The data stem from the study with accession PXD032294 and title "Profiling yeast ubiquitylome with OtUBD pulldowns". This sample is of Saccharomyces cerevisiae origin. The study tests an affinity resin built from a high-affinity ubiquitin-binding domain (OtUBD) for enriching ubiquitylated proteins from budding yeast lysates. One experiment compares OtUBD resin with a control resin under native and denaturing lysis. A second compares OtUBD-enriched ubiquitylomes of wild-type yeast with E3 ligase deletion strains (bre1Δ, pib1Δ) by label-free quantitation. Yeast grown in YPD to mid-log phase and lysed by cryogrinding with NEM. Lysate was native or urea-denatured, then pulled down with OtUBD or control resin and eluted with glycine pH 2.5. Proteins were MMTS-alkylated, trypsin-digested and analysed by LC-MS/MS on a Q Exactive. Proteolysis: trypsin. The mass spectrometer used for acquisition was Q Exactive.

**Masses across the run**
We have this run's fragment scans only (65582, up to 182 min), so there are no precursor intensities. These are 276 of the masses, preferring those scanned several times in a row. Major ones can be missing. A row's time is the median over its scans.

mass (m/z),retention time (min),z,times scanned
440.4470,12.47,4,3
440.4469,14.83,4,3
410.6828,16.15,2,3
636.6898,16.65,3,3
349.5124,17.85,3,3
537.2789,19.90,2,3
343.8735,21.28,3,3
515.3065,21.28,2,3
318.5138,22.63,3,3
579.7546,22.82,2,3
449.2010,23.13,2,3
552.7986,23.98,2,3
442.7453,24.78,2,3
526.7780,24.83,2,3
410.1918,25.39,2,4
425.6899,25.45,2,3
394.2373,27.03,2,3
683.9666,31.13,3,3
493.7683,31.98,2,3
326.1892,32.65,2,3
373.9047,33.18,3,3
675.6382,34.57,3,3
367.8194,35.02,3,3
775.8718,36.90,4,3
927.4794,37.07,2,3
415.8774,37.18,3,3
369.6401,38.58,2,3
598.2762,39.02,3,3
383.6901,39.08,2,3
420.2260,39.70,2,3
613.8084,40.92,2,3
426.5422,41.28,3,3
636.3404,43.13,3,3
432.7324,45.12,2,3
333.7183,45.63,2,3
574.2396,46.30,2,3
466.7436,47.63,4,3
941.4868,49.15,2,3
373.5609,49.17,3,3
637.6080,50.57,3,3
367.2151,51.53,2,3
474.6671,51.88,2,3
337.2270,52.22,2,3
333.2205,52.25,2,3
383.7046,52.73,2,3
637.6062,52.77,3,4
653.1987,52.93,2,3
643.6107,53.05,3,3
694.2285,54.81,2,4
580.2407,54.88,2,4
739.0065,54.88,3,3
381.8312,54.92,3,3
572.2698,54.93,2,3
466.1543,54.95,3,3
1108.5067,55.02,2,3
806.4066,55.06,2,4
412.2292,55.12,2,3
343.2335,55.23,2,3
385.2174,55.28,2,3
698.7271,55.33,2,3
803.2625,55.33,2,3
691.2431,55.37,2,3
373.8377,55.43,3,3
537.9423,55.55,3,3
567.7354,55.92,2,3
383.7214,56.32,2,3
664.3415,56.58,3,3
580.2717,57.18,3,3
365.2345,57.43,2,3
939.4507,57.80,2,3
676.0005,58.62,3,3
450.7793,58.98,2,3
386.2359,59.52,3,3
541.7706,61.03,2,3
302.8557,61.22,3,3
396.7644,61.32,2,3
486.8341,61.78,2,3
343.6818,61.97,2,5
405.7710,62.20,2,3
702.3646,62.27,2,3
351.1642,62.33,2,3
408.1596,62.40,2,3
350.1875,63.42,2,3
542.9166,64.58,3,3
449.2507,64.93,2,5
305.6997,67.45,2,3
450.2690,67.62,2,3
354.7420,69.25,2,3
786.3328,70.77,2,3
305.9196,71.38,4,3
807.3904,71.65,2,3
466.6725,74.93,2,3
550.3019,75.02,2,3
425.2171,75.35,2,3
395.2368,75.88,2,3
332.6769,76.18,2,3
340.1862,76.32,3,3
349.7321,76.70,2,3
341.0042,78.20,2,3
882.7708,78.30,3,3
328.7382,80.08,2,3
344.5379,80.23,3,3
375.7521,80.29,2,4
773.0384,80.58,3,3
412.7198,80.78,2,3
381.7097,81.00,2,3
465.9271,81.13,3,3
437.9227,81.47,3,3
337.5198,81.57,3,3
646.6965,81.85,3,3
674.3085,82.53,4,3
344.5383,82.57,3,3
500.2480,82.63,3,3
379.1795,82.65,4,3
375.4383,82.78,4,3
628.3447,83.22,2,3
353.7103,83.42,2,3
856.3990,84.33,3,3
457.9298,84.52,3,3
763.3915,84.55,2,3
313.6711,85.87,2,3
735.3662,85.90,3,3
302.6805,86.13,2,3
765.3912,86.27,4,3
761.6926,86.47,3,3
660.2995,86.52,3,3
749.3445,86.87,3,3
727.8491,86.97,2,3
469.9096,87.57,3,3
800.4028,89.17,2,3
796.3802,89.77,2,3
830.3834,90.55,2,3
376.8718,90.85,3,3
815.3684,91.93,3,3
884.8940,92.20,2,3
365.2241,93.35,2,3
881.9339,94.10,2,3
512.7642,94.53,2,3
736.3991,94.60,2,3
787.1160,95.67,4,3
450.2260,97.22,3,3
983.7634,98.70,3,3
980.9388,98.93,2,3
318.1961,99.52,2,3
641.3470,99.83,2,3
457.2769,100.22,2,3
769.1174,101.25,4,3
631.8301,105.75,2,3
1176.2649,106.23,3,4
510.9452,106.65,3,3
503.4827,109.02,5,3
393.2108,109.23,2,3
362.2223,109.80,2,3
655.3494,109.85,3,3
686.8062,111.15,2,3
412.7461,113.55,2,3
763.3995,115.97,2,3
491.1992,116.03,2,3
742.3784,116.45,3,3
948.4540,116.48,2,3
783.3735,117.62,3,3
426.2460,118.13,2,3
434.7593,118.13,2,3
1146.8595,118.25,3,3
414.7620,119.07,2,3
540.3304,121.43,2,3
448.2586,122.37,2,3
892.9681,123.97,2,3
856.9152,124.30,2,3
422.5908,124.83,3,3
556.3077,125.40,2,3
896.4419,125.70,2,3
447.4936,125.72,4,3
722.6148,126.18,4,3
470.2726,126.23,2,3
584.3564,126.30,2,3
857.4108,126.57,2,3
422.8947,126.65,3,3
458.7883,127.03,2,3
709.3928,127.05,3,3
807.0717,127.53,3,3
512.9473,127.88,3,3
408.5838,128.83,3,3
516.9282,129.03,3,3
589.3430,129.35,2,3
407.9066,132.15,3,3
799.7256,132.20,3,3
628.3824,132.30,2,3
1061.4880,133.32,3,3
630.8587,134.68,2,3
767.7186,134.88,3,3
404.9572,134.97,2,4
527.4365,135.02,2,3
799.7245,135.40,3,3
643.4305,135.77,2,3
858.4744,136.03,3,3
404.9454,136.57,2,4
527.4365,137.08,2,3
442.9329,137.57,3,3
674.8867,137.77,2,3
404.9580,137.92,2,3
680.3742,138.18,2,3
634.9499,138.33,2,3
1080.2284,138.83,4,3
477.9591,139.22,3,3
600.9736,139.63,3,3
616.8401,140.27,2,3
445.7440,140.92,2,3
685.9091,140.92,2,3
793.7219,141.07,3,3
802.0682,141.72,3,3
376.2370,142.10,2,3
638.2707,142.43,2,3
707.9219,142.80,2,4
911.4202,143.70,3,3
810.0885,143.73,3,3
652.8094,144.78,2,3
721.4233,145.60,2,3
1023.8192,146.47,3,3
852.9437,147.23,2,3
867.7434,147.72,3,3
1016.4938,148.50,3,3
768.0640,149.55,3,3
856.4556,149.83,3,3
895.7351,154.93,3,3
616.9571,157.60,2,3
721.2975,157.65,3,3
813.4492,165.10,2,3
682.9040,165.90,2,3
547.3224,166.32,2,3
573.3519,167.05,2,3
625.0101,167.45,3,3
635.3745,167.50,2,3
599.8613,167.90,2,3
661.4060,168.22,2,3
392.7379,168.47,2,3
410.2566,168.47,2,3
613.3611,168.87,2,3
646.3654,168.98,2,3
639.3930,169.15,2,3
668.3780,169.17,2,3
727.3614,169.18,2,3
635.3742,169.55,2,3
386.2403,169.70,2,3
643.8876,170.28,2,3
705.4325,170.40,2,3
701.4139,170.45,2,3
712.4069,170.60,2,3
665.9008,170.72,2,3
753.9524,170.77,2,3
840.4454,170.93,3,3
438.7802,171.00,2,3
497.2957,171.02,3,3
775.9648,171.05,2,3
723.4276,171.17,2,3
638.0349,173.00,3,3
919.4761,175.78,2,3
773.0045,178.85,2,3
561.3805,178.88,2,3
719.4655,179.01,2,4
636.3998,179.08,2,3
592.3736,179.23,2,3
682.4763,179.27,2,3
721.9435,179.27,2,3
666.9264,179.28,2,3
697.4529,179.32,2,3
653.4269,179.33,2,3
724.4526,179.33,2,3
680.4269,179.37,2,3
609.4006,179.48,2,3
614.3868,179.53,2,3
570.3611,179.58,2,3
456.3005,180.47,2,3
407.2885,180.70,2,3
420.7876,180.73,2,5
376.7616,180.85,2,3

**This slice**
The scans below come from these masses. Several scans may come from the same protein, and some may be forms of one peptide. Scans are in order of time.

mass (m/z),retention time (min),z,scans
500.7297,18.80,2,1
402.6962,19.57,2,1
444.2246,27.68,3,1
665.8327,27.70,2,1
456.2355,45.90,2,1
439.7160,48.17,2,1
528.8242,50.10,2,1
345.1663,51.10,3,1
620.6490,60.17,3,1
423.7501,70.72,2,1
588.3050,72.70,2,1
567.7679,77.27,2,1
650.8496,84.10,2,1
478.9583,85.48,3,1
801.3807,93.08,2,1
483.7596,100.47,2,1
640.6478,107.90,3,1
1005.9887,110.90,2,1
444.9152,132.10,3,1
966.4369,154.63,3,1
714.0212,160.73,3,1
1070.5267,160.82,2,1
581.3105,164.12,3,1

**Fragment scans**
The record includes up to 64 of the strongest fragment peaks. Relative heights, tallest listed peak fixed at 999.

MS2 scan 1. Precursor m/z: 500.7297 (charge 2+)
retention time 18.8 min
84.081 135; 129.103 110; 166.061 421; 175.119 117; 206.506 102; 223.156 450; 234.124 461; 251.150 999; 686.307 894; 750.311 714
Suggested sequence: LHPM[+15.9949]DSER [0.90]
Protein: DNA mismatch repair protein MSH2 (MSH2, P25847)
Fragment matches:
84.081 135 <?>; 129.103 110 <?>; 166.061 421 <?>; 175.119 117 <y1>; 206.506 102 <?>; 223.156 450 <a2>; 234.124 461 <?>; 251.150 999 <b2>; 686.307 894 <y6-CH4SO>; 750.311 714 <y6>

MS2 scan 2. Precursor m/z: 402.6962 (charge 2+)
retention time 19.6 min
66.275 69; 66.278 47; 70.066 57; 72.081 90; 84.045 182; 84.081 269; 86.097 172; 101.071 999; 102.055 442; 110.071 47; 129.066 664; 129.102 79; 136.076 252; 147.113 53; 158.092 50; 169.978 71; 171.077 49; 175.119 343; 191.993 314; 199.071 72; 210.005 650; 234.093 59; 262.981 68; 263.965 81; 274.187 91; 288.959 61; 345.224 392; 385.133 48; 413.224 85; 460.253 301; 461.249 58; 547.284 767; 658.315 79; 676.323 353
Suggested sequence: GAESDAVR [0.99]
Protein: Protein MSN5 (MSN5, P52918)
Fragment matches:
66.275 69 <?>; 66.278 47 <?>; 70.066 57 <?>; 72.081 90 <Imm-V>; 84.045 182 <Imm-E-H2O>; 84.081 269 <?>; 86.097 172 <?>; 101.071 999 <a2>; 102.055 442 <Imm-E>; 110.071 47 <?>; 129.066 664 <b2>; 129.102 79 <?>; 136.076 252 <?>; 147.113 53 <?>; 158.092 50 <y1-NH3>; 169.978 71 <?>; 171.077 49 <?>; 175.119 343 <y1>; 191.993 314 <?>; 199.071 72 <?>; 210.005 650 <?>; 234.093 59 <?>; 262.981 68 <?>; 263.965 81 <?>; 274.187 91 <y2>; 288.959 61 <?>; 345.224 392 <y3>; 385.133 48 <?>; 413.224 85 <?>; 460.253 301 <y4>; 461.249 58 <?>; 547.284 767 <y5>; 658.315 79 <y6-H2O>; 676.323 353 <y6>

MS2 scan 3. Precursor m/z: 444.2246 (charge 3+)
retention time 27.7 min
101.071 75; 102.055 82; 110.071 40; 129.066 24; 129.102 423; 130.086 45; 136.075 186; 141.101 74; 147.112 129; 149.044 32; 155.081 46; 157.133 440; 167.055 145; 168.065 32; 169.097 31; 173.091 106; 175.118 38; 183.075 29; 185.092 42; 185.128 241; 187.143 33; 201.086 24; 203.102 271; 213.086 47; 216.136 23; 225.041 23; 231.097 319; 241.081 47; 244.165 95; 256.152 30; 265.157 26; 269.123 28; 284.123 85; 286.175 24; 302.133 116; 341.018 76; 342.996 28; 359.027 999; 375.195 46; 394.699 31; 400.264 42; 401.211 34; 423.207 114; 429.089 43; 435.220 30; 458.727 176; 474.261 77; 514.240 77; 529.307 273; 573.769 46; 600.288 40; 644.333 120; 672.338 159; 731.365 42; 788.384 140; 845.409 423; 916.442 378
Suggested sequence: LATEAGGSDERPK [0.99]
Protein: Chromatin structure-remodeling complex subunit RSC4 (RSC4, Q02206)
Fragment matches:
101.071 75 <internal-AG-CO>; 102.055 82 <Imm-E>; 110.071 40 <?>; 129.066 24 <internal-AG>; 129.102 423 <y1-H2O>; 130.086 45 <y1-NH3>; 136.075 186 <?>; 141.101 74 <?>; 147.112 129 <y1>; 149.044 32 <?>; 155.081 46 <internal-AT-H2O>; 157.133 440 <a2>; 167.055 145 <?>; 168.065 32 <?>; 169.097 31 <?>; 173.091 106 <internal-AT>; 175.118 38 <?>; 183.075 29 <internal-EA-H2O>; 185.092 42 <?>; 185.128 241 <b2>; 187.143 33 <?>; 201.086 24 <internal-EA>; 203.102 271 <internal-TE-CO>; 213.086 47 <internal-TE-H2O>; 216.136 23 <?>; 225.041 23 <?>; 231.097 319 <internal-TE>; 241.081 47 <?>; 244.165 95 <y2>; 256.152 30 <y4-H2O 2+>; 265.157 26 <y4 2+>; 269.123 28 <?>; 284.123 85 <internal-ATE-H2O>; 286.175 24 <b3>; 302.133 116 <internal-ATE>; 341.018 76 <?>; 342.996 28 <?>; 359.027 999 <?>; 375.195 46 <?>; 394.699 31 <y7 2+>; 400.264 42 <y3>; 401.211 34 <?>; 423.207 114 <y8 2+>; 429.089 43 <?>; 435.220 30 <?>; 458.727 176 <y9 2+>; 474.261 77 <?>; 514.240 77 <y10-H2O 2+>; 529.307 273 <y4>; 573.769 46 <y11 2+>; 600.288 40 <?>; 644.333 120 <y5>; 672.338 159 <?>; 731.365 42 <y6>; 788.384 140 <y7>; 845.409 423 <y8>; 916.442 378 <y9>

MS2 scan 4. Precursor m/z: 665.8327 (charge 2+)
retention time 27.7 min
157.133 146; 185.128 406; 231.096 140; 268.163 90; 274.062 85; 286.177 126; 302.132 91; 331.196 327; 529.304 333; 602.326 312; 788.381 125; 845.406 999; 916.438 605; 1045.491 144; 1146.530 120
The same neutral mass as scan 3, at another charge and at about the same time. Recurring here: that scan's b2, b3, y4, y7, y8 and y9.
Suggested sequence: LATEAGGSDERPK [0.99]
Protein: Chromatin structure-remodeling complex subunit RSC4 (RSC4, Q02206)
Fragment matches:
157.133 146 <a2>; 185.128 406 <b2>; 231.096 140 <internal-TE>; 268.163 90 <b3-H2O>; 274.062 85 <?>; 286.177 126 <b3>; 302.132 91 <internal-ATE>; 331.196 327 <?>; 529.304 333 <y4>; 602.326 312 <?>; 788.381 125 <y7>; 845.406 999 <y8>; 916.438 605 <y9>; 1045.491 144 <y10>; 1146.530 120 <y11>

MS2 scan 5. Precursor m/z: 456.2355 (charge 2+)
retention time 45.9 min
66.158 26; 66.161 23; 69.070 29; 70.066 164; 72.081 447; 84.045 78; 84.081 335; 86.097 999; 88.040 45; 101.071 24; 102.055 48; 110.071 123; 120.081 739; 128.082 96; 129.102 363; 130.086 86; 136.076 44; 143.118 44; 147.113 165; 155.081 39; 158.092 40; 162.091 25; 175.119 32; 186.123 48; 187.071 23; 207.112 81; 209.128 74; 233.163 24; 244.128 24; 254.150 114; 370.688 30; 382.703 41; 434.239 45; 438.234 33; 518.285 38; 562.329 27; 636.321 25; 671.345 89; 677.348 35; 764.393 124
Suggested sequence: FSDKWTK [0.99]
Protein: Protein MSN5 (MSN5, P52918)
Fragment matches:
66.158 26 <?>; 66.161 23 <?>; 69.070 29 <?>; 70.066 164 <?>; 72.081 447 <?>; 84.045 78 <?>; 84.081 335 <Imm-K-NH3>; 86.097 999 <?>; 88.040 45 <Imm-D>; 101.071 24 <?>; 102.055 48 <?>; 110.071 123 <?>; 120.081 739 <Imm-F>; 128.082 96 <?>; 129.102 363 <y1-H2O>; 130.086 86 <y1-NH3>; 136.076 44 <?>; 143.118 44 <?>; 147.113 165 <y1>; 155.081 39 <?>; 158.092 40 <?>; 162.091 25 <?>; 175.119 32 <?>; 186.123 48 <?>; 187.071 23 <?>; 207.112 81 <a2>; 209.128 74 <?>; 233.163 24 <?>; 244.128 24 <?>; 254.150 114 <?>; 370.688 30 <?>; 382.703 41 <y6 2+>; 434.239 45 <y3>; 438.234 33 <?>; 518.285 38 <?>; 562.329 27 <y4>; 636.321 25 <?>; 671.345 89 <?>; 677.348 35 <y5>; 764.393 124 <y6>

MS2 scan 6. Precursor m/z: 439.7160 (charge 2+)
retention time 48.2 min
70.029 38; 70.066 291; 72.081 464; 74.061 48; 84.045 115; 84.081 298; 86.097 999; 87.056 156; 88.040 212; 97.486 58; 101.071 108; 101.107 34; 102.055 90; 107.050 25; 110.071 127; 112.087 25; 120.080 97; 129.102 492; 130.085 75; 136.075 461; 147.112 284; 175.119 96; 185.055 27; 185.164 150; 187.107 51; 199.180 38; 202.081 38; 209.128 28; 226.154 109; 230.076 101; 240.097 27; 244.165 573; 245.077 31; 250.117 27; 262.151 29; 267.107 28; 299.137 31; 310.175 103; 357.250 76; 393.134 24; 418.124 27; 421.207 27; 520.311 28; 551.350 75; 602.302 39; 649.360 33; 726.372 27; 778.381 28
Suggested sequence: NDEYLPK [0.99]
Protein: Protein MSN5 (MSN5, P52918)
Fragment matches:
70.029 38 <?>; 70.066 291 <Imm-P>; 72.081 464 <?>; 74.061 48 <?>; 84.045 115 <Imm-E-H2O>; 84.081 298 <Imm-K-NH3>; 86.097 999 <Imm-L/I>; 87.056 156 <a1>; 88.040 212 <Imm-D>; 97.486 58 <?>; 101.071 108 <?>; 101.107 34 <Imm-K>; 102.055 90 <Imm-E>; 107.050 25 <?>; 110.071 127 <?>; 112.087 25 <?>; 120.080 97 <?>; 129.102 492 <y1-H2O>; 130.085 75 <y1-NH3>; 136.075 461 <Imm-Y>; 147.112 284 <y1>; 175.119 96 <?>; 185.055 27 <?>; 185.164 150 <?>; 187.107 51 <?>; 199.180 38 <?>; 202.081 38 <a2>; 209.128 28 <?>; 226.154 109 <y2-H2O>; 230.076 101 <b2>; 240.097 27 <?>; 244.165 573 <y2>; 245.077 31 <internal-DE>; 250.117 27 <?>; 262.151 29 <?>; 267.107 28 <?>; 299.137 31 <?>; 310.175 103 <?>; 357.250 76 <y3>; 393.134 24 <?>; 418.124 27 <?>; 421.207 27 <?>; 520.311 28 <y4>; 551.350 75 <?>; 602.302 39 <?>; 649.360 33 <y5>; 726.372 27 <?>; 778.381 28 <?>

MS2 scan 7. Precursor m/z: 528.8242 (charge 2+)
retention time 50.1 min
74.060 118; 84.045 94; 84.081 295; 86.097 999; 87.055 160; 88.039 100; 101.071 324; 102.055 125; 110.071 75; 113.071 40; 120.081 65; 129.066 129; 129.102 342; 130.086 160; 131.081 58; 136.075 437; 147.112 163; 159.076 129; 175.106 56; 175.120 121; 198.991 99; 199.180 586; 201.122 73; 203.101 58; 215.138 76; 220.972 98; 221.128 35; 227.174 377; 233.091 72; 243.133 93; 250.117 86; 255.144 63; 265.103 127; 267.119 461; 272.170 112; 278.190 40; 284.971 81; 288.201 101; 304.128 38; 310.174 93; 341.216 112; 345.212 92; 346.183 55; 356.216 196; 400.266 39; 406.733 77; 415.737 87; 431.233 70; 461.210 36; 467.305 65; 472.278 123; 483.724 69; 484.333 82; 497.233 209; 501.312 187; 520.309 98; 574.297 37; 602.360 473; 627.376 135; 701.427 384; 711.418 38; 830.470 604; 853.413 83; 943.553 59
Suggested sequence: LLEVTTKPR [0.99]
Protein: Oxygen-dependent coproporphyrinogen-III oxidase (HEM13, P11353)
Fragment matches:
74.060 118 <Imm-T>; 84.045 94 <Imm-E-H2O>; 84.081 295 <Imm-K-NH3>; 86.097 999 <Imm-L/I>; 87.055 160 <?>; 88.039 100 <?>; 101.071 324 <?>; 102.055 125 <Imm-E>; 110.071 75 <?>; 113.071 40 <?>; 120.081 65 <?>; 129.066 129 <?>; 129.102 342 <?>; 130.086 160 <?>; 131.081 58 <?>; 136.075 437 <?>; 147.112 163 <?>; 159.076 129 <?>; 175.106 56 <internal-TT-CO>; 175.120 121 <y1>; 198.991 99 <?>; 199.180 586 <a2>; 201.122 73 <internal-VT>; 203.101 58 <internal-TT>; 215.138 76 <internal-LE-CO>; 220.972 98 <?>; 221.128 35 <?>; 227.174 377 <b2>; 233.091 72 <?>; 243.133 93 <internal-LE>; 250.117 86 <?>; 255.144 63 <y2-NH3>; 265.103 127 <?>; 267.119 461 <?>; 272.170 112 <y2>; 278.190 40 <?>; 284.971 81 <?>; 288.201 101 <?>; 304.128 38 <?>; 310.174 93 <?>; 341.216 112 <?>; 345.212 92 <?>; 346.183 55 <?>; 356.216 196 <b3>; 400.266 39 <y3>; 406.733 77 <y7-H2O 2+>; 415.737 87 <y7 2+>; 431.233 70 <?>; 461.210 36 <?>; 467.305 65 <?>; 472.278 123 <y8 2+>; 483.724 69 <?>; 484.333 82 <?>; 497.233 209 <?>; 501.312 187 <y4>; 520.309 98 <parent-NH3 2+>; 574.297 37 <?>; 602.360 473 <y5>; 627.376 135 <?>; 701.427 384 <y6>; 711.418 38 <?>; 830.470 604 <y7>; 853.413 83 <?>; 943.553 59 <y8>

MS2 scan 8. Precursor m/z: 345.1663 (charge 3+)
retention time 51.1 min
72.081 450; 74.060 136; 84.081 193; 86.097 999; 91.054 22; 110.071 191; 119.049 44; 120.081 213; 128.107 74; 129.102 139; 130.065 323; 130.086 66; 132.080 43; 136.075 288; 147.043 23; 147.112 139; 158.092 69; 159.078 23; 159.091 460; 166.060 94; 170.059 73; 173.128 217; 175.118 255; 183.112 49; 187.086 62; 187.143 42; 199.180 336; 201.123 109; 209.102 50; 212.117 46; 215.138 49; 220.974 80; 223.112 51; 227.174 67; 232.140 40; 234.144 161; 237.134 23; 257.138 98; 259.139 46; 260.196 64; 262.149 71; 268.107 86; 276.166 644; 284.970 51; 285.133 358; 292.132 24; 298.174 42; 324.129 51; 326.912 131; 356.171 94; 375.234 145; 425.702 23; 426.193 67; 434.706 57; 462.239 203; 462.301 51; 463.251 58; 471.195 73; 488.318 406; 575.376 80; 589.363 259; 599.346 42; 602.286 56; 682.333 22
Suggested sequence: FHADTWTR [0.99]
Protein: Oxygen-dependent coproporphyrinogen-III oxidase (HEM13, P11353)
Fragment matches:
72.081 450 <?>; 74.060 136 <Imm-T>; 84.081 193 <?>; 86.097 999 <?>; 91.054 22 <?>; 110.071 191 <Imm-H>; 119.049 44 <?>; 120.081 213 <Imm-F>; 128.107 74 <?>; 129.102 139 <?>; 130.065 323 <?>; 130.086 66 <?>; 132.080 43 <?>; 136.075 288 <?>; 147.043 23 <?>; 147.112 139 <?>; 158.092 69 <y1-NH3>; 159.078 23 <?>; 159.091 460 <Imm-W>; 166.060 94 <?>; 170.059 73 <?>; 173.128 217 <?>; 175.118 255 <y1>; 183.112 49 <?>; 187.086 62 <?>; 187.143 42 <?>; 199.180 336 <?>; 201.123 109 <?>; 209.102 50 <?>; 212.117 46 <?>; 215.138 49 <?>; 220.974 80 <?>; 223.112 51 <y3-NH3 2+>; 227.174 67 <?>; 232.140 40 <?>; 234.144 161 <?>; 237.134 23 <?>; 257.138 98 <a2>; 259.139 46 <y2-NH3>; 260.196 64 <?>; 262.149 71 <?>; 268.107 86 <?>; 276.166 644 <y2>; 284.970 51 <?>; 285.133 358 <b2>; 292.132 24 <?>; 298.174 42 <?>; 324.129 51 <internal-HAD>; 326.912 131 <?>; 356.171 94 <b3>; 375.234 145 <?>; 425.702 23 <?>; 426.193 67 <?>; 434.706 57 <y7-H2O 2+>; 462.239 203 <y3>; 462.301 51 <?>; 463.251 58 <?>; 471.195 73 <b4>; 488.318 406 <?>; 575.376 80 <?>; 589.363 259 <?>; 599.346 42 <?>; 602.286 56 <?>; 682.333 22 <?>

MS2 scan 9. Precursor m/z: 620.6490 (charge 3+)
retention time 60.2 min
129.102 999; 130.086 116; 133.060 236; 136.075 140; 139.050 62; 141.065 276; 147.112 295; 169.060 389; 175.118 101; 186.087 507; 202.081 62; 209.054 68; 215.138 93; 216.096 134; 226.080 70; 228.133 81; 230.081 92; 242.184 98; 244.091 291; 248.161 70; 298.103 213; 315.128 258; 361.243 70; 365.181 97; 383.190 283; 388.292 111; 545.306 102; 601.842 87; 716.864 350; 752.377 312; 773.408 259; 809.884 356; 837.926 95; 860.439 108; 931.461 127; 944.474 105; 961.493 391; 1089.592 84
Suggested sequence: ANELDDLKTNNEDLKK [0.99]
Protein: DNA mismatch repair protein MSH2 (MSH2, P25847)
Fragment matches:
129.102 999 <y1-H2O>; 130.086 116 <y1-NH3>; 133.060 236 <?>; 136.075 140 <?>; 139.050 62 <?>; 141.065 276 <?>; 147.112 295 <y1>; 169.060 389 <b2-NH3>; 175.118 101 <?>; 186.087 507 <b2>; 202.081 62 <?>; 209.054 68 <?>; 215.138 93 <?>; 216.096 134 <internal-TN>; 226.080 70 <internal-NE-H2O>; 228.133 81 <?>; 230.081 92 <?>; 242.184 98 <internal-LK>; 244.091 291 <internal-NE>; 248.161 70 <?>; 298.103 213 <b3-NH3>; 315.128 258 <b3>; 361.243 70 <?>; 365.181 97 <?>; 383.190 283 <?>; 388.292 111 <y3>; 545.306 102 <y9 2+>; 601.842 87 <y10 2+>; 716.864 350 <y12 2+>; 752.377 312 <?>; 773.408 259 <y13 2+>; 809.884 356 <?>; 837.926 95 <y14 2+>; 860.439 108 <y7>; 931.461 127 <?>; 944.474 105 <y8-NH3>; 961.493 391 <y8>; 1089.592 84 <y9>

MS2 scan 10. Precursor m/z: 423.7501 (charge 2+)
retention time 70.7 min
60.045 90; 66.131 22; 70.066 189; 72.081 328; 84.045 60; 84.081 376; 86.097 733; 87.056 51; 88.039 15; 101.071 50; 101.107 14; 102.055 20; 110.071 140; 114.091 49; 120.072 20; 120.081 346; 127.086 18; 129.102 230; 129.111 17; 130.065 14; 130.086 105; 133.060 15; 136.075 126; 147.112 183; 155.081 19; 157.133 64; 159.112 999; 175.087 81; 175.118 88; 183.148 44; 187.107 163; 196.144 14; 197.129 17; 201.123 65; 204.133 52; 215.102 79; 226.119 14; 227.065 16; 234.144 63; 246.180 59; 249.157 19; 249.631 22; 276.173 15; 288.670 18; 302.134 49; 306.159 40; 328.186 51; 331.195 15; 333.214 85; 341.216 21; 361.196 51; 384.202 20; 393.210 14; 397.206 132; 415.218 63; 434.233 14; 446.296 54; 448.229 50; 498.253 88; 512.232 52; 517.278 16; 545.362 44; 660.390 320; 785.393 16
Suggested sequence: SVDVLSVK [0.99]
Protein: Protein COS6 (COS6, P53344)
Fragment matches:
60.045 90 <a1>; 66.131 22 <?>; 70.066 189 <?>; 72.081 328 <Imm-V>; 84.045 60 <?>; 84.081 376 <Imm-K-NH3>; 86.097 733 <Imm-L/I>; 87.056 51 <?>; 88.039 15 <Imm-D>; 101.071 50 <?>; 101.107 14 <Imm-K>; 102.055 20 <?>; 110.071 140 <?>; 114.091 49 <?>; 120.072 20 <?>; 120.081 346 <?>; 127.086 18 <?>; 129.102 230 <y1-H2O>; 129.111 17 <?>; 130.065 14 <?>; 130.086 105 <y1-NH3>; 133.060 15 <?>; 136.075 126 <?>; 147.112 183 <y1>; 155.081 19 <?>; 157.133 64 <?>; 159.112 999 <a2>; 175.087 81 <?>; 175.118 88 <?>; 183.148 44 <?>; 187.107 163 <b2>; 196.144 14 <?>; 197.129 17 <?>; 201.123 65 <internal-LS>; 204.133 52 <?>; 215.102 79 <internal-VD>; 226.119 14 <?>; 227.065 16 <?>; 234.144 63 <?>; 246.180 59 <y2>; 249.157 19 <?>; 249.631 22 <?>; 276.173 15 <?>; 288.670 18 <?>; 302.134 49 <b3>; 306.159 40 <?>; 328.186 51 <internal-DVL>; 331.195 15 <?>; 333.214 85 <y3>; 341.216 21 <?>; 361.196 51 <?>; 384.202 20 <?>; 393.210 14 <?>; 397.206 132 <?>; 415.218 63 <internal-DVLS>; 434.233 14 <?>; 446.296 54 <y4>; 448.229 50 <?>; 498.253 88 <?>; 512.232 52 <?>; 517.278 16 <?>; 545.362 44 <y5>; 660.390 320 <y6>; 785.393 16 <?>

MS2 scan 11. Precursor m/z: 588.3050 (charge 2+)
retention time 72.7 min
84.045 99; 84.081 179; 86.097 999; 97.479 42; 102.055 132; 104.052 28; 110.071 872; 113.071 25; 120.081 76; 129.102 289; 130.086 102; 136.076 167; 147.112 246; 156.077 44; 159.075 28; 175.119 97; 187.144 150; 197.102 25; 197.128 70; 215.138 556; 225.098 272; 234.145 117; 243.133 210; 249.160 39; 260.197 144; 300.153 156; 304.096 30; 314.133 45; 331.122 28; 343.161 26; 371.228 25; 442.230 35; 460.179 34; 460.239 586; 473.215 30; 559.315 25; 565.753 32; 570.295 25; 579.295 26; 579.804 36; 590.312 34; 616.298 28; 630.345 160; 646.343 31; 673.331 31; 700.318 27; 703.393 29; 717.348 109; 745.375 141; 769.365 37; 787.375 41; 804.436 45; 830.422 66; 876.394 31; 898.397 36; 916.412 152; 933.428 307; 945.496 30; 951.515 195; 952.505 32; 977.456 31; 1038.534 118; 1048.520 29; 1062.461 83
Suggested sequence: HSFTLSNELK [0.99]
Protein: Probable metalloreductase AIM14 (AIM14, P53109)
Fragment matches:
84.045 99 <Imm-E-H2O>; 84.081 179 <Imm-K-NH3>; 86.097 999 <Imm-L/I>; 97.479 42 <?>; 102.055 132 <Imm-E>; 104.052 28 <?>; 110.071 872 <Imm-H>; 113.071 25 <?>; 120.081 76 <Imm-F>; 129.102 289 <y1-H2O>; 130.086 102 <y1-NH3>; 136.076 167 <?>; 147.112 246 <y1>; 156.077 44 <?>; 159.075 28 <?>; 175.119 97 <?>; 187.144 150 <internal-TL-CO>; 197.102 25 <a2>; 197.128 70 <internal-TL-H2O>; 215.138 556 <internal-TL>; 225.098 272 <b2>; 234.145 117 <?>; 243.133 210 <internal-EL>; 249.160 39 <?>; 260.197 144 <y2>; 300.153 156 <?>; 304.096 30 <?>; 314.133 45 <?>; 331.122 28 <internal-SNE>; 343.161 26 <?>; 371.228 25 <y3-H2O>; 442.230 35 <?>; 460.179 34 <?>; 460.239 586 <?>; 473.215 30 <b4>; 559.315 25 <?>; 565.753 32 <?>; 570.295 25 <?>; 579.295 26 <parent-H2O 2+>; 579.804 36 <parent-NH3 2+>; 590.312 34 <y5>; 616.298 28 <?>; 630.345 160 <?>; 646.343 31 <?>; 673.331 31 <b6>; 700.318 27 <?>; 703.393 29 <y6>; 717.348 109 <?>; 745.375 141 <?>; 769.365 37 <b7-H2O>; 787.375 41 <b7>; 804.436 45 <y7>; 830.422 66 <?>; 876.394 31 <?>; 898.397 36 <b8-H2O>; 916.412 152 <b8>; 933.428 307 <?>; 945.496 30 <?>; 951.515 195 <y8>; 952.505 32 <?>; 977.456 31 <?>; 1038.534 118 <y9>; 1048.520 29 <?>; 1062.461 83 <?>

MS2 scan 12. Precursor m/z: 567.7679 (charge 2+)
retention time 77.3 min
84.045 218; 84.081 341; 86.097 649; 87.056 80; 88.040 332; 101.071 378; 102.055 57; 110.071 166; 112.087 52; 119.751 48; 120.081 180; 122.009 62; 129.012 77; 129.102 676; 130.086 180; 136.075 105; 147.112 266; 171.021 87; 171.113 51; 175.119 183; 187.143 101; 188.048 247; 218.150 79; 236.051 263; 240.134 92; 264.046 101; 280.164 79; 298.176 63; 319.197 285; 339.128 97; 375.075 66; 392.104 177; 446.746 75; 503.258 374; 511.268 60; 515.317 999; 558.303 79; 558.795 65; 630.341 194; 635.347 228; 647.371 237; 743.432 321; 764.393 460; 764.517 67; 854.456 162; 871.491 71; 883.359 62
Suggested sequence: NC[+45.9877]QLDPVTAK [0.99]
Protein: DNA mismatch repair protein MSH2 (MSH2, P25847)
Fragment matches:
84.045 218 <Imm-Q-NH3>; 84.081 341 <Imm-K-NH3>; 86.097 649 <Imm-L/I>; 87.056 80 <a1>; 88.040 332 <Imm-D>; 101.071 378 <Imm-Q>; 102.055 57 <?>; 110.071 166 <?>; 112.087 52 <?>; 119.751 48 <?>; 120.081 180 <?>; 122.009 62 <?>; 129.012 77 <?>; 129.102 676 <y1-H2O>; 130.086 180 <y1-NH3>; 136.075 105 <?>; 147.112 266 <y1>; 171.021 87 <?>; 171.113 51 <?>; 175.119 183 <?>; 187.143 101 <?>; 188.048 247 <?>; 218.150 79 <y2>; 236.051 263 <a2>; 240.134 92 <?>; 264.046 101 <b2>; 280.164 79 <internal-PVT-H2O>; 298.176 63 <internal-PVT>; 319.197 285 <y3>; 339.128 97 <?>; 375.075 66 <b3-NH3>; 392.104 177 <b3>; 446.746 75 <?>; 503.258 374 <?>; 511.268 60 <?>; 515.317 999 <y5>; 558.303 79 <?>; 558.795 65 <?>; 630.341 194 <y6>; 635.347 228 <?>; 647.371 237 <?>; 743.432 321 <y7>; 764.393 460 <?>; 764.517 67 <?>; 854.456 162 <y8-NH3>; 871.491 71 <y8>; 883.359 62 <?>

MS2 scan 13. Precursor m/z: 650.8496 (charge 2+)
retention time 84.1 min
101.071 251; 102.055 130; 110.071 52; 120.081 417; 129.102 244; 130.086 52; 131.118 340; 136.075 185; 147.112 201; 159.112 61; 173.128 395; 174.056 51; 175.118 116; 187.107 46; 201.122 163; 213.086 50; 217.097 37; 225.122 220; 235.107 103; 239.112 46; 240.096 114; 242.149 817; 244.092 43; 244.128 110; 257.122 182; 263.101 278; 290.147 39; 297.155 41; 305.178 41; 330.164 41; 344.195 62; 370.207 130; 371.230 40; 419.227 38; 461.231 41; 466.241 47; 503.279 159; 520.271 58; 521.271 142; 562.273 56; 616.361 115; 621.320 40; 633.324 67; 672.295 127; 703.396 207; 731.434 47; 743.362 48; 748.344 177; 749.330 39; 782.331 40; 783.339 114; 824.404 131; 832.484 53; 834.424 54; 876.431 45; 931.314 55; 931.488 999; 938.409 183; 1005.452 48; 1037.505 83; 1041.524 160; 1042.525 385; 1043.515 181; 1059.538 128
Suggested sequence: IQQPMSINEIK [0.99]
Protein: Chromatin structure-remodeling complex subunit RSC4 (RSC4, Q02206)
Fragment matches:
101.071 251 <Imm-Q>; 102.055 130 <Imm-E>; 110.071 52 <?>; 120.081 417 <?>; 129.102 244 <y1-H2O>; 130.086 52 <y1-NH3>; 131.118 340 <?>; 136.075 185 <?>; 147.112 201 <y1>; 159.112 61 <?>; 173.128 395 <internal-SI-CO>; 174.056 51 <?>; 175.118 116 <?>; 187.107 46 <?>; 201.122 163 <internal-SI>; 213.086 50 <?>; 217.097 37 <?>; 225.122 220 <b2-NH3>; 235.107 103 <?>; 239.112 46 <?>; 240.096 114 <?>; 242.149 817 <b2>; 244.092 43 <internal-NE>; 244.128 110 <?>; 257.122 182 <internal-QQ>; 263.101 278 <?>; 290.147 39 <?>; 297.155 41 <?>; 305.178 41 <?>; 330.164 41 <?>; 344.195 62 <?>; 370.207 130 <b3>; 371.230 40 <y3-H2O>; 419.227 38 <?>; 461.231 41 <?>; 466.241 47 <y8 2+>; 503.279 159 <y4>; 520.271 58 <?>; 521.271 142 <y9-H2O 2+>; 562.273 56 <?>; 616.361 115 <y5>; 621.320 40 <?>; 633.324 67 <?>; 672.295 127 <internal-PMSINE>; 703.396 207 <y6>; 731.434 47 <?>; 743.362 48 <?>; 748.344 177 <?>; 749.330 39 <?>; 782.331 40 <?>; 783.339 114 <?>; 824.404 131 <?>; 832.484 53 <?>; 834.424 54 <y7>; 876.431 45 <?>; 931.314 55 <?>; 931.488 999 <y8>; 938.409 183 <?>; 1005.452 48 <?>; 1037.505 83 <?>; 1041.524 160 <?>; 1042.525 385 <y9-NH3>; 1043.515 181 <?>; 1059.538 128 <y9>

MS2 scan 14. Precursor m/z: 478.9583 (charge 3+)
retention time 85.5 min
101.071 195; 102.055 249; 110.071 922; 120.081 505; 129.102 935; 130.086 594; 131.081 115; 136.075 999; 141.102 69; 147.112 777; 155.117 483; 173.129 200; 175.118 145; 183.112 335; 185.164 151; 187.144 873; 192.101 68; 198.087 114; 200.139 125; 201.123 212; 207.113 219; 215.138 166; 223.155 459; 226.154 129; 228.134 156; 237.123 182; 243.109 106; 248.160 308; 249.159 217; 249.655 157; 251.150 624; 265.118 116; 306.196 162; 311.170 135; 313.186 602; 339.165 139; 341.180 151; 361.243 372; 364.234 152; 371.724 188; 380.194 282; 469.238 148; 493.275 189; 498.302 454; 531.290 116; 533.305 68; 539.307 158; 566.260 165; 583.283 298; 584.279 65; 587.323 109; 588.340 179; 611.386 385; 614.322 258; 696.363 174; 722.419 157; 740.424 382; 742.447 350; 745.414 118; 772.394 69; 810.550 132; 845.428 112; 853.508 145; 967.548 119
Suggested sequence: HIM[+15.9949]NIAIRPILK [0.99]
Protein: Protein MSN5 (MSN5, P52918)
Fragment matches:
101.071 195 <?>; 102.055 249 <?>; 110.071 922 <Imm-H>; 120.081 505 <?>; 129.102 935 <y1-H2O>; 130.086 594 <y1-NH3>; 131.081 115 <?>; 136.075 999 <?>; 141.102 69 <?>; 147.112 777 <y1>; 155.117 483 <?>; 173.129 200 <?>; 175.118 145 <?>; 183.112 335 <?>; 185.164 151 <?>; 187.144 873 <y3 2+>; 192.101 68 <?>; 198.087 114 <?>; 200.139 125 <?>; 201.123 212 <?>; 207.113 219 <?>; 215.138 166 <?>; 223.155 459 <a2>; 226.154 129 <?>; 228.134 156 <?>; 237.123 182 <?>; 243.109 106 <?>; 248.160 308 <?>; 249.159 217 <?>; 249.655 157 <?>; 251.150 624 <b2>; 265.118 116 <?>; 306.196 162 <?>; 311.170 135 <?>; 313.186 602 <?>; 339.165 139 <?>; 341.180 151 <?>; 361.243 372 <?>; 364.234 152 <?>; 371.724 188 <?>; 380.194 282 <?>; 469.238 148 <?>; 493.275 189 <?>; 498.302 454 <?>; 531.290 116 <?>; 533.305 68 <?>; 539.307 158 <?>; 566.260 165 <?>; 583.283 298 <?>; 584.279 65 <?>; 587.323 109 <?>; 588.340 179 <b10 2+>; 611.386 385 <?>; 614.322 258 <?>; 696.363 174 <?>; 722.419 157 <?>; 740.424 382 <?>; 742.447 350 <?>; 745.414 118 <?>; 772.394 69 <?>; 810.550 132 <y7>; 845.428 112 <?>; 853.508 145 <?>; 967.548 119 <?>

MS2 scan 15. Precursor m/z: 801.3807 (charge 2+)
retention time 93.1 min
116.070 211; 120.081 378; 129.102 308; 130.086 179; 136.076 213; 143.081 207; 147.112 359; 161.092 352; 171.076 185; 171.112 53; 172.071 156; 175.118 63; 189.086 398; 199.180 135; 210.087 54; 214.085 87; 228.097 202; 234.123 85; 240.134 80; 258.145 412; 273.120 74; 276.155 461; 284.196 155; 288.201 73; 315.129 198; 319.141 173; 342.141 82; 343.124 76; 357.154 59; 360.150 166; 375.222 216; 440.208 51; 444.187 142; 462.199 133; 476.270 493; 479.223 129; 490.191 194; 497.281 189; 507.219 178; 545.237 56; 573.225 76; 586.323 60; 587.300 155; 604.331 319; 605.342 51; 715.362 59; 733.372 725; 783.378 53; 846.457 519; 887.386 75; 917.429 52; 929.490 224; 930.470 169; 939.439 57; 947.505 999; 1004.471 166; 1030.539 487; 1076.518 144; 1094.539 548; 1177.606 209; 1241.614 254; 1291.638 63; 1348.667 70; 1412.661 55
Suggested sequence: no confident match

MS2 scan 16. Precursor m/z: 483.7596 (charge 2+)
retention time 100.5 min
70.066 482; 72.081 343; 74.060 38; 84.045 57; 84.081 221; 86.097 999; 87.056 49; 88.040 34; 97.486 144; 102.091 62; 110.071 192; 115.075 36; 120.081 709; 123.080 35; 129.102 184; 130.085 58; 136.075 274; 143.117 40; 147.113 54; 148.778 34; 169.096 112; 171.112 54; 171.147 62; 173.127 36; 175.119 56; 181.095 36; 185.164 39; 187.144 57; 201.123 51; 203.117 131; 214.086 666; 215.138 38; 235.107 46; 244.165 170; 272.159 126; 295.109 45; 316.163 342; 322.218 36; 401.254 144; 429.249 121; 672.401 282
Suggested sequence: FM[+15.9949]PAFLPK [0.85]
Protein: Protein MSN5 (MSN5, P52918)
Fragment matches:
70.066 482 <Imm-P>; 72.081 343 <?>; 74.060 38 <?>; 84.045 57 <?>; 84.081 221 <Imm-K-NH3>; 86.097 999 <Imm-L/I>; 87.056 49 <?>; 88.040 34 <?>; 97.486 144 <?>; 102.091 62 <?>; 110.071 192 <?>; 115.075 36 <?>; 120.081 709 <Imm-F>; 123.080 35 <?>; 129.102 184 <y1-H2O>; 130.085 58 <y1-NH3>; 136.075 274 <?>; 143.117 40 <?>; 147.113 54 <y1>; 148.778 34 <?>; 169.096 112 <internal-PA>; 171.112 54 <?>; 171.147 62 <?>; 173.127 36 <?>; 175.119 56 <?>; 181.095 36 <?>; 185.164 39 <?>; 187.144 57 <?>; 201.123 51 <?>; 203.117 131 <?>; 214.086 666 <?>; 215.138 38 <?>; 235.107 46 <?>; 244.165 170 <y2>; 272.159 126 <?>; 295.109 45 <b2>; 316.163 342 <internal-PAF>; 322.218 36 <?>; 401.254 144 <?>; 429.249 121 <internal-PAFL>; 672.401 282 <y6>

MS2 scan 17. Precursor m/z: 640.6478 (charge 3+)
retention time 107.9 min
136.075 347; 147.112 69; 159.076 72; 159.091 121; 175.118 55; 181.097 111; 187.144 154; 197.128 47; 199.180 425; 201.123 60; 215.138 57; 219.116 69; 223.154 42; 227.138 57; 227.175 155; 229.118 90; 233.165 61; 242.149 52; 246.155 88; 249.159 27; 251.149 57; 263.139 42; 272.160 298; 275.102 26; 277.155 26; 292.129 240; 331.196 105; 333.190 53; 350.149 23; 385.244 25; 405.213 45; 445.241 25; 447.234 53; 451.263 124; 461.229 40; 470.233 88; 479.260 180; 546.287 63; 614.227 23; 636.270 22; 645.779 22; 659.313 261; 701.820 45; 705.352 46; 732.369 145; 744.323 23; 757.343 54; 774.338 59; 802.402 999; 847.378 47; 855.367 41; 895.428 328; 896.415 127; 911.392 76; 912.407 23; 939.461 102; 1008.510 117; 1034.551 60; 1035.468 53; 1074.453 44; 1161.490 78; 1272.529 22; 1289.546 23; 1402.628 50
Suggested sequence: LLYQLQSYHDPDNWK [0.99]
Protein: Protein MSN5 (MSN5, P52918)
Fragment matches:
136.075 347 <Imm-Y>; 147.112 69 <y1>; 159.076 72 <?>; 159.091 121 <Imm-W>; 175.118 55 <?>; 181.097 111 <?>; 187.144 154 <?>; 197.128 47 <?>; 199.180 425 <a2>; 201.123 60 <?>; 215.138 57 <?>; 219.116 69 <?>; 223.154 42 <?>; 227.138 57 <?>; 227.175 155 <b2>; 229.118 90 <?>; 233.165 61 <?>; 242.149 52 <?>; 246.155 88 <?>; 249.159 27 <?>; 251.149 57 <?>; 263.139 42 <?>; 272.160 298 <?>; 275.102 26 <?>; 277.155 26 <?>; 292.129 240 <?>; 331.196 105 <?>; 333.190 53 <y2>; 350.149 23 <?>; 385.244 25 <?>; 405.213 45 <internal-LYQ>; 445.241 25 <?>; 447.234 53 <y3>; 451.263 124 <?>; 461.229 40 <?>; 470.233 88 <?>; 479.260 180 <?>; 546.287 63 <?>; 614.227 23 <?>; 636.270 22 <y10-H2O 2+>; 645.779 22 <?>; 659.313 261 <y5>; 701.820 45 <y11 2+>; 705.352 46 <?>; 732.369 145 <?>; 744.323 23 <?>; 757.343 54 <y12-NH3 2+>; 774.338 59 <y6>; 802.402 999 <?>; 847.378 47 <y13 2+>; 855.367 41 <?>; 895.428 328 <?>; 896.415 127 <?>; 911.392 76 <y7>; 912.407 23 <?>; 939.461 102 <?>; 1008.510 117 <?>; 1034.551 60 <?>; 1035.468 53 <?>; 1074.453 44 <y8>; 1161.490 78 <y9>; 1272.529 22 <y10-NH3>; 1289.546 23 <y10>; 1402.628 50 <y11>

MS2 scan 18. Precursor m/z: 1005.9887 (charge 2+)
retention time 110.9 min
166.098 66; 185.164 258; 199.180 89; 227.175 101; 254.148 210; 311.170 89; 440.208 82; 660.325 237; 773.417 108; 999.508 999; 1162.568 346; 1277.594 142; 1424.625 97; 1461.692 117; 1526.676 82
Suggested sequence: IITSATM[+15.9949]DYPEINLEER [0.90]
Protein: Protein MSN5 (MSN5, P52918)
Fragment matches:
166.098 66 <?>; 185.164 258 <?>; 199.180 89 <a2>; 227.175 101 <b2>; 254.148 210 <?>; 311.170 89 <?>; 440.208 82 <?>; 660.325 237 <y5>; 773.417 108 <y6>; 999.508 999 <y8>; 1162.568 346 <y9>; 1277.594 142 <y10>; 1424.625 97 <y11>; 1461.692 117 <?>; 1526.676 82 <?>

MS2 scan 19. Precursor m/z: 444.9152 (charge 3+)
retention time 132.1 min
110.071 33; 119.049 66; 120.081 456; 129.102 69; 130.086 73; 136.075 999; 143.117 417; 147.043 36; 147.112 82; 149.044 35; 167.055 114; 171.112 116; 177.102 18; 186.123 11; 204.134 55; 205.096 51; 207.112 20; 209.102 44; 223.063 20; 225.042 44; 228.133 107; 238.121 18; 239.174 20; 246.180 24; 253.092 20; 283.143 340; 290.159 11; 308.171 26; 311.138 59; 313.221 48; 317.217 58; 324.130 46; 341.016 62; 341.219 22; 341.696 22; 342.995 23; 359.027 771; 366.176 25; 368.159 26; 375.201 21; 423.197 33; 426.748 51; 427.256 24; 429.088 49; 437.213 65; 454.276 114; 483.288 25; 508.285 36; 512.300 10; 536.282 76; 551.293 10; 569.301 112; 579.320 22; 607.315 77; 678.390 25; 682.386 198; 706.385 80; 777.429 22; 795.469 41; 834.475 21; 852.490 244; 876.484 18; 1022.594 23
Suggested sequence: YFGLGLLDHAVK [0.99]
Protein: Protein MSN5 (MSN5, P52918)
Fragment matches:
110.071 33 <Imm-H>; 119.049 66 <?>; 120.081 456 <Imm-F>; 129.102 69 <y1-H2O>; 130.086 73 <y1-NH3>; 136.075 999 <Imm-Y>; 143.117 417 <internal-GL-CO>; 147.043 36 <?>; 147.112 82 <y1>; 149.044 35 <?>; 167.055 114 <?>; 171.112 116 <internal-GL>; 177.102 18 <internal-FG-CO>; 186.123 11 <?>; 204.134 55 <?>; 205.096 51 <internal-FG>; 207.112 20 <?>; 209.102 44 <internal-HA>; 223.063 20 <?>; 225.042 44 <?>; 228.133 107 <internal-GLG>; 238.121 18 <?>; 239.174 20 <?>; 246.180 24 <y2>; 253.092 20 <internal-DH>; 283.143 340 <a2>; 290.159 11 <?>; 308.171 26 <internal-HAV>; 311.138 59 <b2>; 313.221 48 <?>; 317.217 58 <y3>; 324.130 46 <internal-DHA>; 341.016 62 <?>; 341.219 22 <internal-GLGL>; 341.696 22 <y6 2+>; 342.995 23 <?>; 359.027 771 <?>; 366.176 25 <internal-LDH>; 368.159 26 <b3>; 375.201 21 <internal-FGLG>; 423.197 33 <internal-DHAV>; 426.748 51 <y8 2+>; 427.256 24 <?>; 429.088 49 <?>; 437.213 65 <internal-LDHA>; 454.276 114 <y4>; 483.288 25 <y9 2+>; 508.285 36 <?>; 512.300 10 <?>; 536.282 76 <?>; 551.293 10 <y5-H2O>; 569.301 112 <y5>; 579.320 22 <?>; 607.315 77 <?>; 678.390 25 <?>; 682.386 198 <y6>; 706.385 80 <?>; 777.429 22 <?>; 795.469 41 <y7>; 834.475 21 <y8-H2O>; 852.490 244 <y8>; 876.484 18 <?>; 1022.594 23 <y10>

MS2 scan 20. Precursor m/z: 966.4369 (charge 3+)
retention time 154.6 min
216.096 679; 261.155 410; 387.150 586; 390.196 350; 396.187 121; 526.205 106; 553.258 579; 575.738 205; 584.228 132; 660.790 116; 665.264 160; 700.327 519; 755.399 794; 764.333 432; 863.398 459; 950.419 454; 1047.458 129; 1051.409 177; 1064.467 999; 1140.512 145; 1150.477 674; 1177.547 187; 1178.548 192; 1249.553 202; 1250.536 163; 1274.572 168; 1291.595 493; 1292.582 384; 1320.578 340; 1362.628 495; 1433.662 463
Suggested sequence: NTPSSDPHDWEVVAANLNSYFYENK [0.99]
Protein: Protein COS6 (COS6, P53344)
Fragment matches:
216.096 679 <b2>; 261.155 410 <y2>; 387.150 586 <internal-PSSD>; 390.196 350 <y3>; 396.187 121 <?>; 526.205 106 <?>; 553.258 579 <y4>; 575.738 205 <?>; 584.228 132 <b6-H2O>; 660.790 116 <?>; 665.264 160 <internal-PHDWE>; 700.327 519 <y5>; 755.399 794 <?>; 764.333 432 <internal-PHDWEV>; 863.398 459 <y6>; 950.419 454 <y7>; 1047.458 129 <?>; 1051.409 177 <?>; 1064.467 999 <y8>; 1140.512 145 <?>; 1150.477 674 <?>; 1177.547 187 <y9>; 1178.548 192 <y9 13C>; 1249.553 202 <y21 2+>; 1250.536 163 <?>; 1274.572 168 <y10-NH3>; 1291.595 493 <y10>; 1292.582 384 <?>; 1320.578 340 <?>; 1362.628 495 <y11>; 1433.662 463 <y12>

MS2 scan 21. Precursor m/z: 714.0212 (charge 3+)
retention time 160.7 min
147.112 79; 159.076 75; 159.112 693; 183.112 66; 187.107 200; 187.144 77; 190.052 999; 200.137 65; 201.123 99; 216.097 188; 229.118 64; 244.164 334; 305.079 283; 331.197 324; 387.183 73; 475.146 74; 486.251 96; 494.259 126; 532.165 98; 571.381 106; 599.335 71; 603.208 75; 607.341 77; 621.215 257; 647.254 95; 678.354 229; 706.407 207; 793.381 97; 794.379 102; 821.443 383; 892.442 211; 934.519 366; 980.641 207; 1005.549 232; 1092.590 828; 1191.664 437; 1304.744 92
Suggested sequence: [+42.0106]-M[+15.9949]DSTGASQIVSALDVIYSPK [0.99]
Protein: Protein MSN5 (MSN5, P52918)
Fragment matches:
147.112 79 <y1>; 159.076 75 <internal-TG>; 159.112 693 <internal-VS-CO>; 183.112 66 <?>; 187.107 200 <internal-VS>; 187.144 77 <?>; 190.052 999 <b1>; 200.137 65 <?>; 201.123 99 <internal-LD-CO>; 216.097 188 <internal-SQ>; 229.118 64 <internal-LD>; 244.164 334 <y2>; 305.079 283 <b2>; 331.197 324 <y3>; 387.183 73 <internal-SALD>; 475.146 74 <b4-H2O>; 486.251 96 <?>; 494.259 126 <y4>; 532.165 98 <b5-H2O>; 571.381 106 <?>; 599.335 71 <?>; 603.208 75 <b6-H2O>; 607.341 77 <y5>; 621.215 257 <b6>; 647.254 95 <?>; 678.354 229 <?>; 706.407 207 <y6>; 793.381 97 <?>; 794.379 102 <?>; 821.443 383 <y7>; 892.442 211 <?>; 934.519 366 <y8>; 980.641 207 <?>; 1005.549 232 <y9>; 1092.590 828 <y10>; 1191.664 437 <y11>; 1304.744 92 <y12>

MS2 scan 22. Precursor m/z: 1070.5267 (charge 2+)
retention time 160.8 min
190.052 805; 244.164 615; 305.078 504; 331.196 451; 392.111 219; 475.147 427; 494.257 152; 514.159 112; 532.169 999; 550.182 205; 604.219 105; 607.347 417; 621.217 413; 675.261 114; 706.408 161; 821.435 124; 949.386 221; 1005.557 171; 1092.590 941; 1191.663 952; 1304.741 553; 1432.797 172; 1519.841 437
The same neutral mass as scan 21, in a different charge state and at about the same time. Shared peaks include that scan's y4, y5, y6, y7, y9, y10, y11 and y12.
Suggested sequence: [+42.0106]-M[+15.9949]DSTGASQIVSALDVIYSPK [0.99]
Protein: Protein MSN5 (MSN5, P52918)
Fragment matches:
190.052 805 <b1>; 244.164 615 <y2>; 305.078 504 <b2>; 331.196 451 <y3>; 392.111 219 <b3>; 475.147 427 <b4-H2O>; 494.257 152 <y4>; 514.159 112 <?>; 532.169 999 <b5-H2O>; 550.182 205 <b5>; 604.219 105 <?>; 607.347 417 <y5>; 621.217 413 <b6>; 675.261 114 <?>; 706.408 161 <y6>; 821.435 124 <y7>; 949.386 221 <b9>; 1005.557 171 <y9>; 1092.590 941 <y10>; 1191.663 952 <y11>; 1304.741 553 <y12>; 1432.797 172 <y13>; 1519.841 437 <y14>

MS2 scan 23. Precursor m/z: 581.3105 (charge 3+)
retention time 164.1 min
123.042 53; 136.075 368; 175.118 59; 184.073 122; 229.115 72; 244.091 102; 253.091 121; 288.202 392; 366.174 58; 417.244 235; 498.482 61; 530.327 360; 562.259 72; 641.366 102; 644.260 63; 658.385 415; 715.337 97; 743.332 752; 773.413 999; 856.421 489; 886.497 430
Suggested sequence: HDLVDYLIDQIELR [0.99]
Protein: DNA mismatch repair protein MSH2 (MSH2, P25847)
Fragment matches:
123.042 53 <?>; 136.075 368 <Imm-Y>; 175.118 59 <y1>; 184.073 122 <?>; 229.115 72 <internal-DL>; 244.091 102 <internal-DQ>; 253.091 121 <b2>; 288.202 392 <y2>; 366.174 58 <b3>; 417.244 235 <y3>; 498.482 61 <?>; 530.327 360 <y4>; 562.259 72 <b5-H2O>; 641.366 102 <y5-NH3>; 644.260 63 <?>; 658.385 415 <y5>; 715.337 97 <a6>; 743.332 752 <b6>; 773.413 999 <y6>; 856.421 489 <b7>; 886.497 430 <y7>

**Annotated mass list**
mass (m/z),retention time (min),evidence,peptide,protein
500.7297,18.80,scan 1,LHPM[+15.9949]DSER,MSH2
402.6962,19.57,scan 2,GAESDAVR,MSN5
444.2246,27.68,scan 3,LATEAGGSDERPK,RSC4
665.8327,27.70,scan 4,LATEAGGSDERPK,RSC4
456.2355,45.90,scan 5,FSDKWTK,MSN5
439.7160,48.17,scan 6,NDEYLPK,MSN5
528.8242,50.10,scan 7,LLEVTTKPR,HEM13
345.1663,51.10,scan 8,FHADTWTR,HEM13
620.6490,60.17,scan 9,ANELDDLKTNNEDLKK,MSH2
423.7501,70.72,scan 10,SVDVLSVK,COS6
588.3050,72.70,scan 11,HSFTLSNELK,AIM14
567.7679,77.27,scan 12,NC[+45.9877]QLDPVTAK,MSH2
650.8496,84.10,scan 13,IQQPMSINEIK,RSC4
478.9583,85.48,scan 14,HIM[+15.9949]NIAIRPILK,MSN5
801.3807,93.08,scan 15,unassigned,-
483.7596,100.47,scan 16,FM[+15.9949]PAFLPK,MSN5
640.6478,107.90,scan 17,LLYQLQSYHDPDNWK,MSN5
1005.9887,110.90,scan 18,IITSATM[+15.9949]DYPEINLEER,MSN5
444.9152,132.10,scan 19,YFGLGLLDHAVK,MSN5
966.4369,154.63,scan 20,NTPSSDPHDWEVVAANLNSYFYENK,COS6
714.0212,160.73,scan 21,[+42.0106]-M[+15.9949]DSTGASQIVSALDVIYSPK,MSN5
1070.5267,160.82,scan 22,[+42.0106]-M[+15.9949]DSTGASQIVSALDVIYSPK,MSN5
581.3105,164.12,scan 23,HDLVDYLIDQIELR,MSH2

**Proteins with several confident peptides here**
- Scans 1, 9, 12 and 23: 4 peptides of DNA mismatch repair protein MSH2 (MSH2, P25847). These scans cover residues 66-75, 372-385, 642-649 and 876-891 of its 964 residues.
- Scans 2, 5, 6, 14, 16, 17, 18, 19, 21 and 22: 9 peptides of Protein MSN5 (MSN5, P52918). These scans cover residues 1-20, 61-72, 206-212, 394-400, 586-610, 794-808, 917-928 and 938-945 of its 1224 residues.
- Scans 3, 4 and 13: 2 peptides of Chromatin structure-remodeling complex subunit RSC4 (RSC4, Q02206). These scans cover residues 8-20 and 96-106 of its 625 residues.
- Scans 7 and 8: 2 peptides of Oxygen-dependent coproporphyrinogen-III oxidase (HEM13, P11353). These scans cover residues 39-46 and 316-324 of its 328 residues.
- Scans 10 and 20: 2 peptides of Protein COS6 (COS6, P53344). These scans cover residues 11-18 and 113-137 of its 381 residues.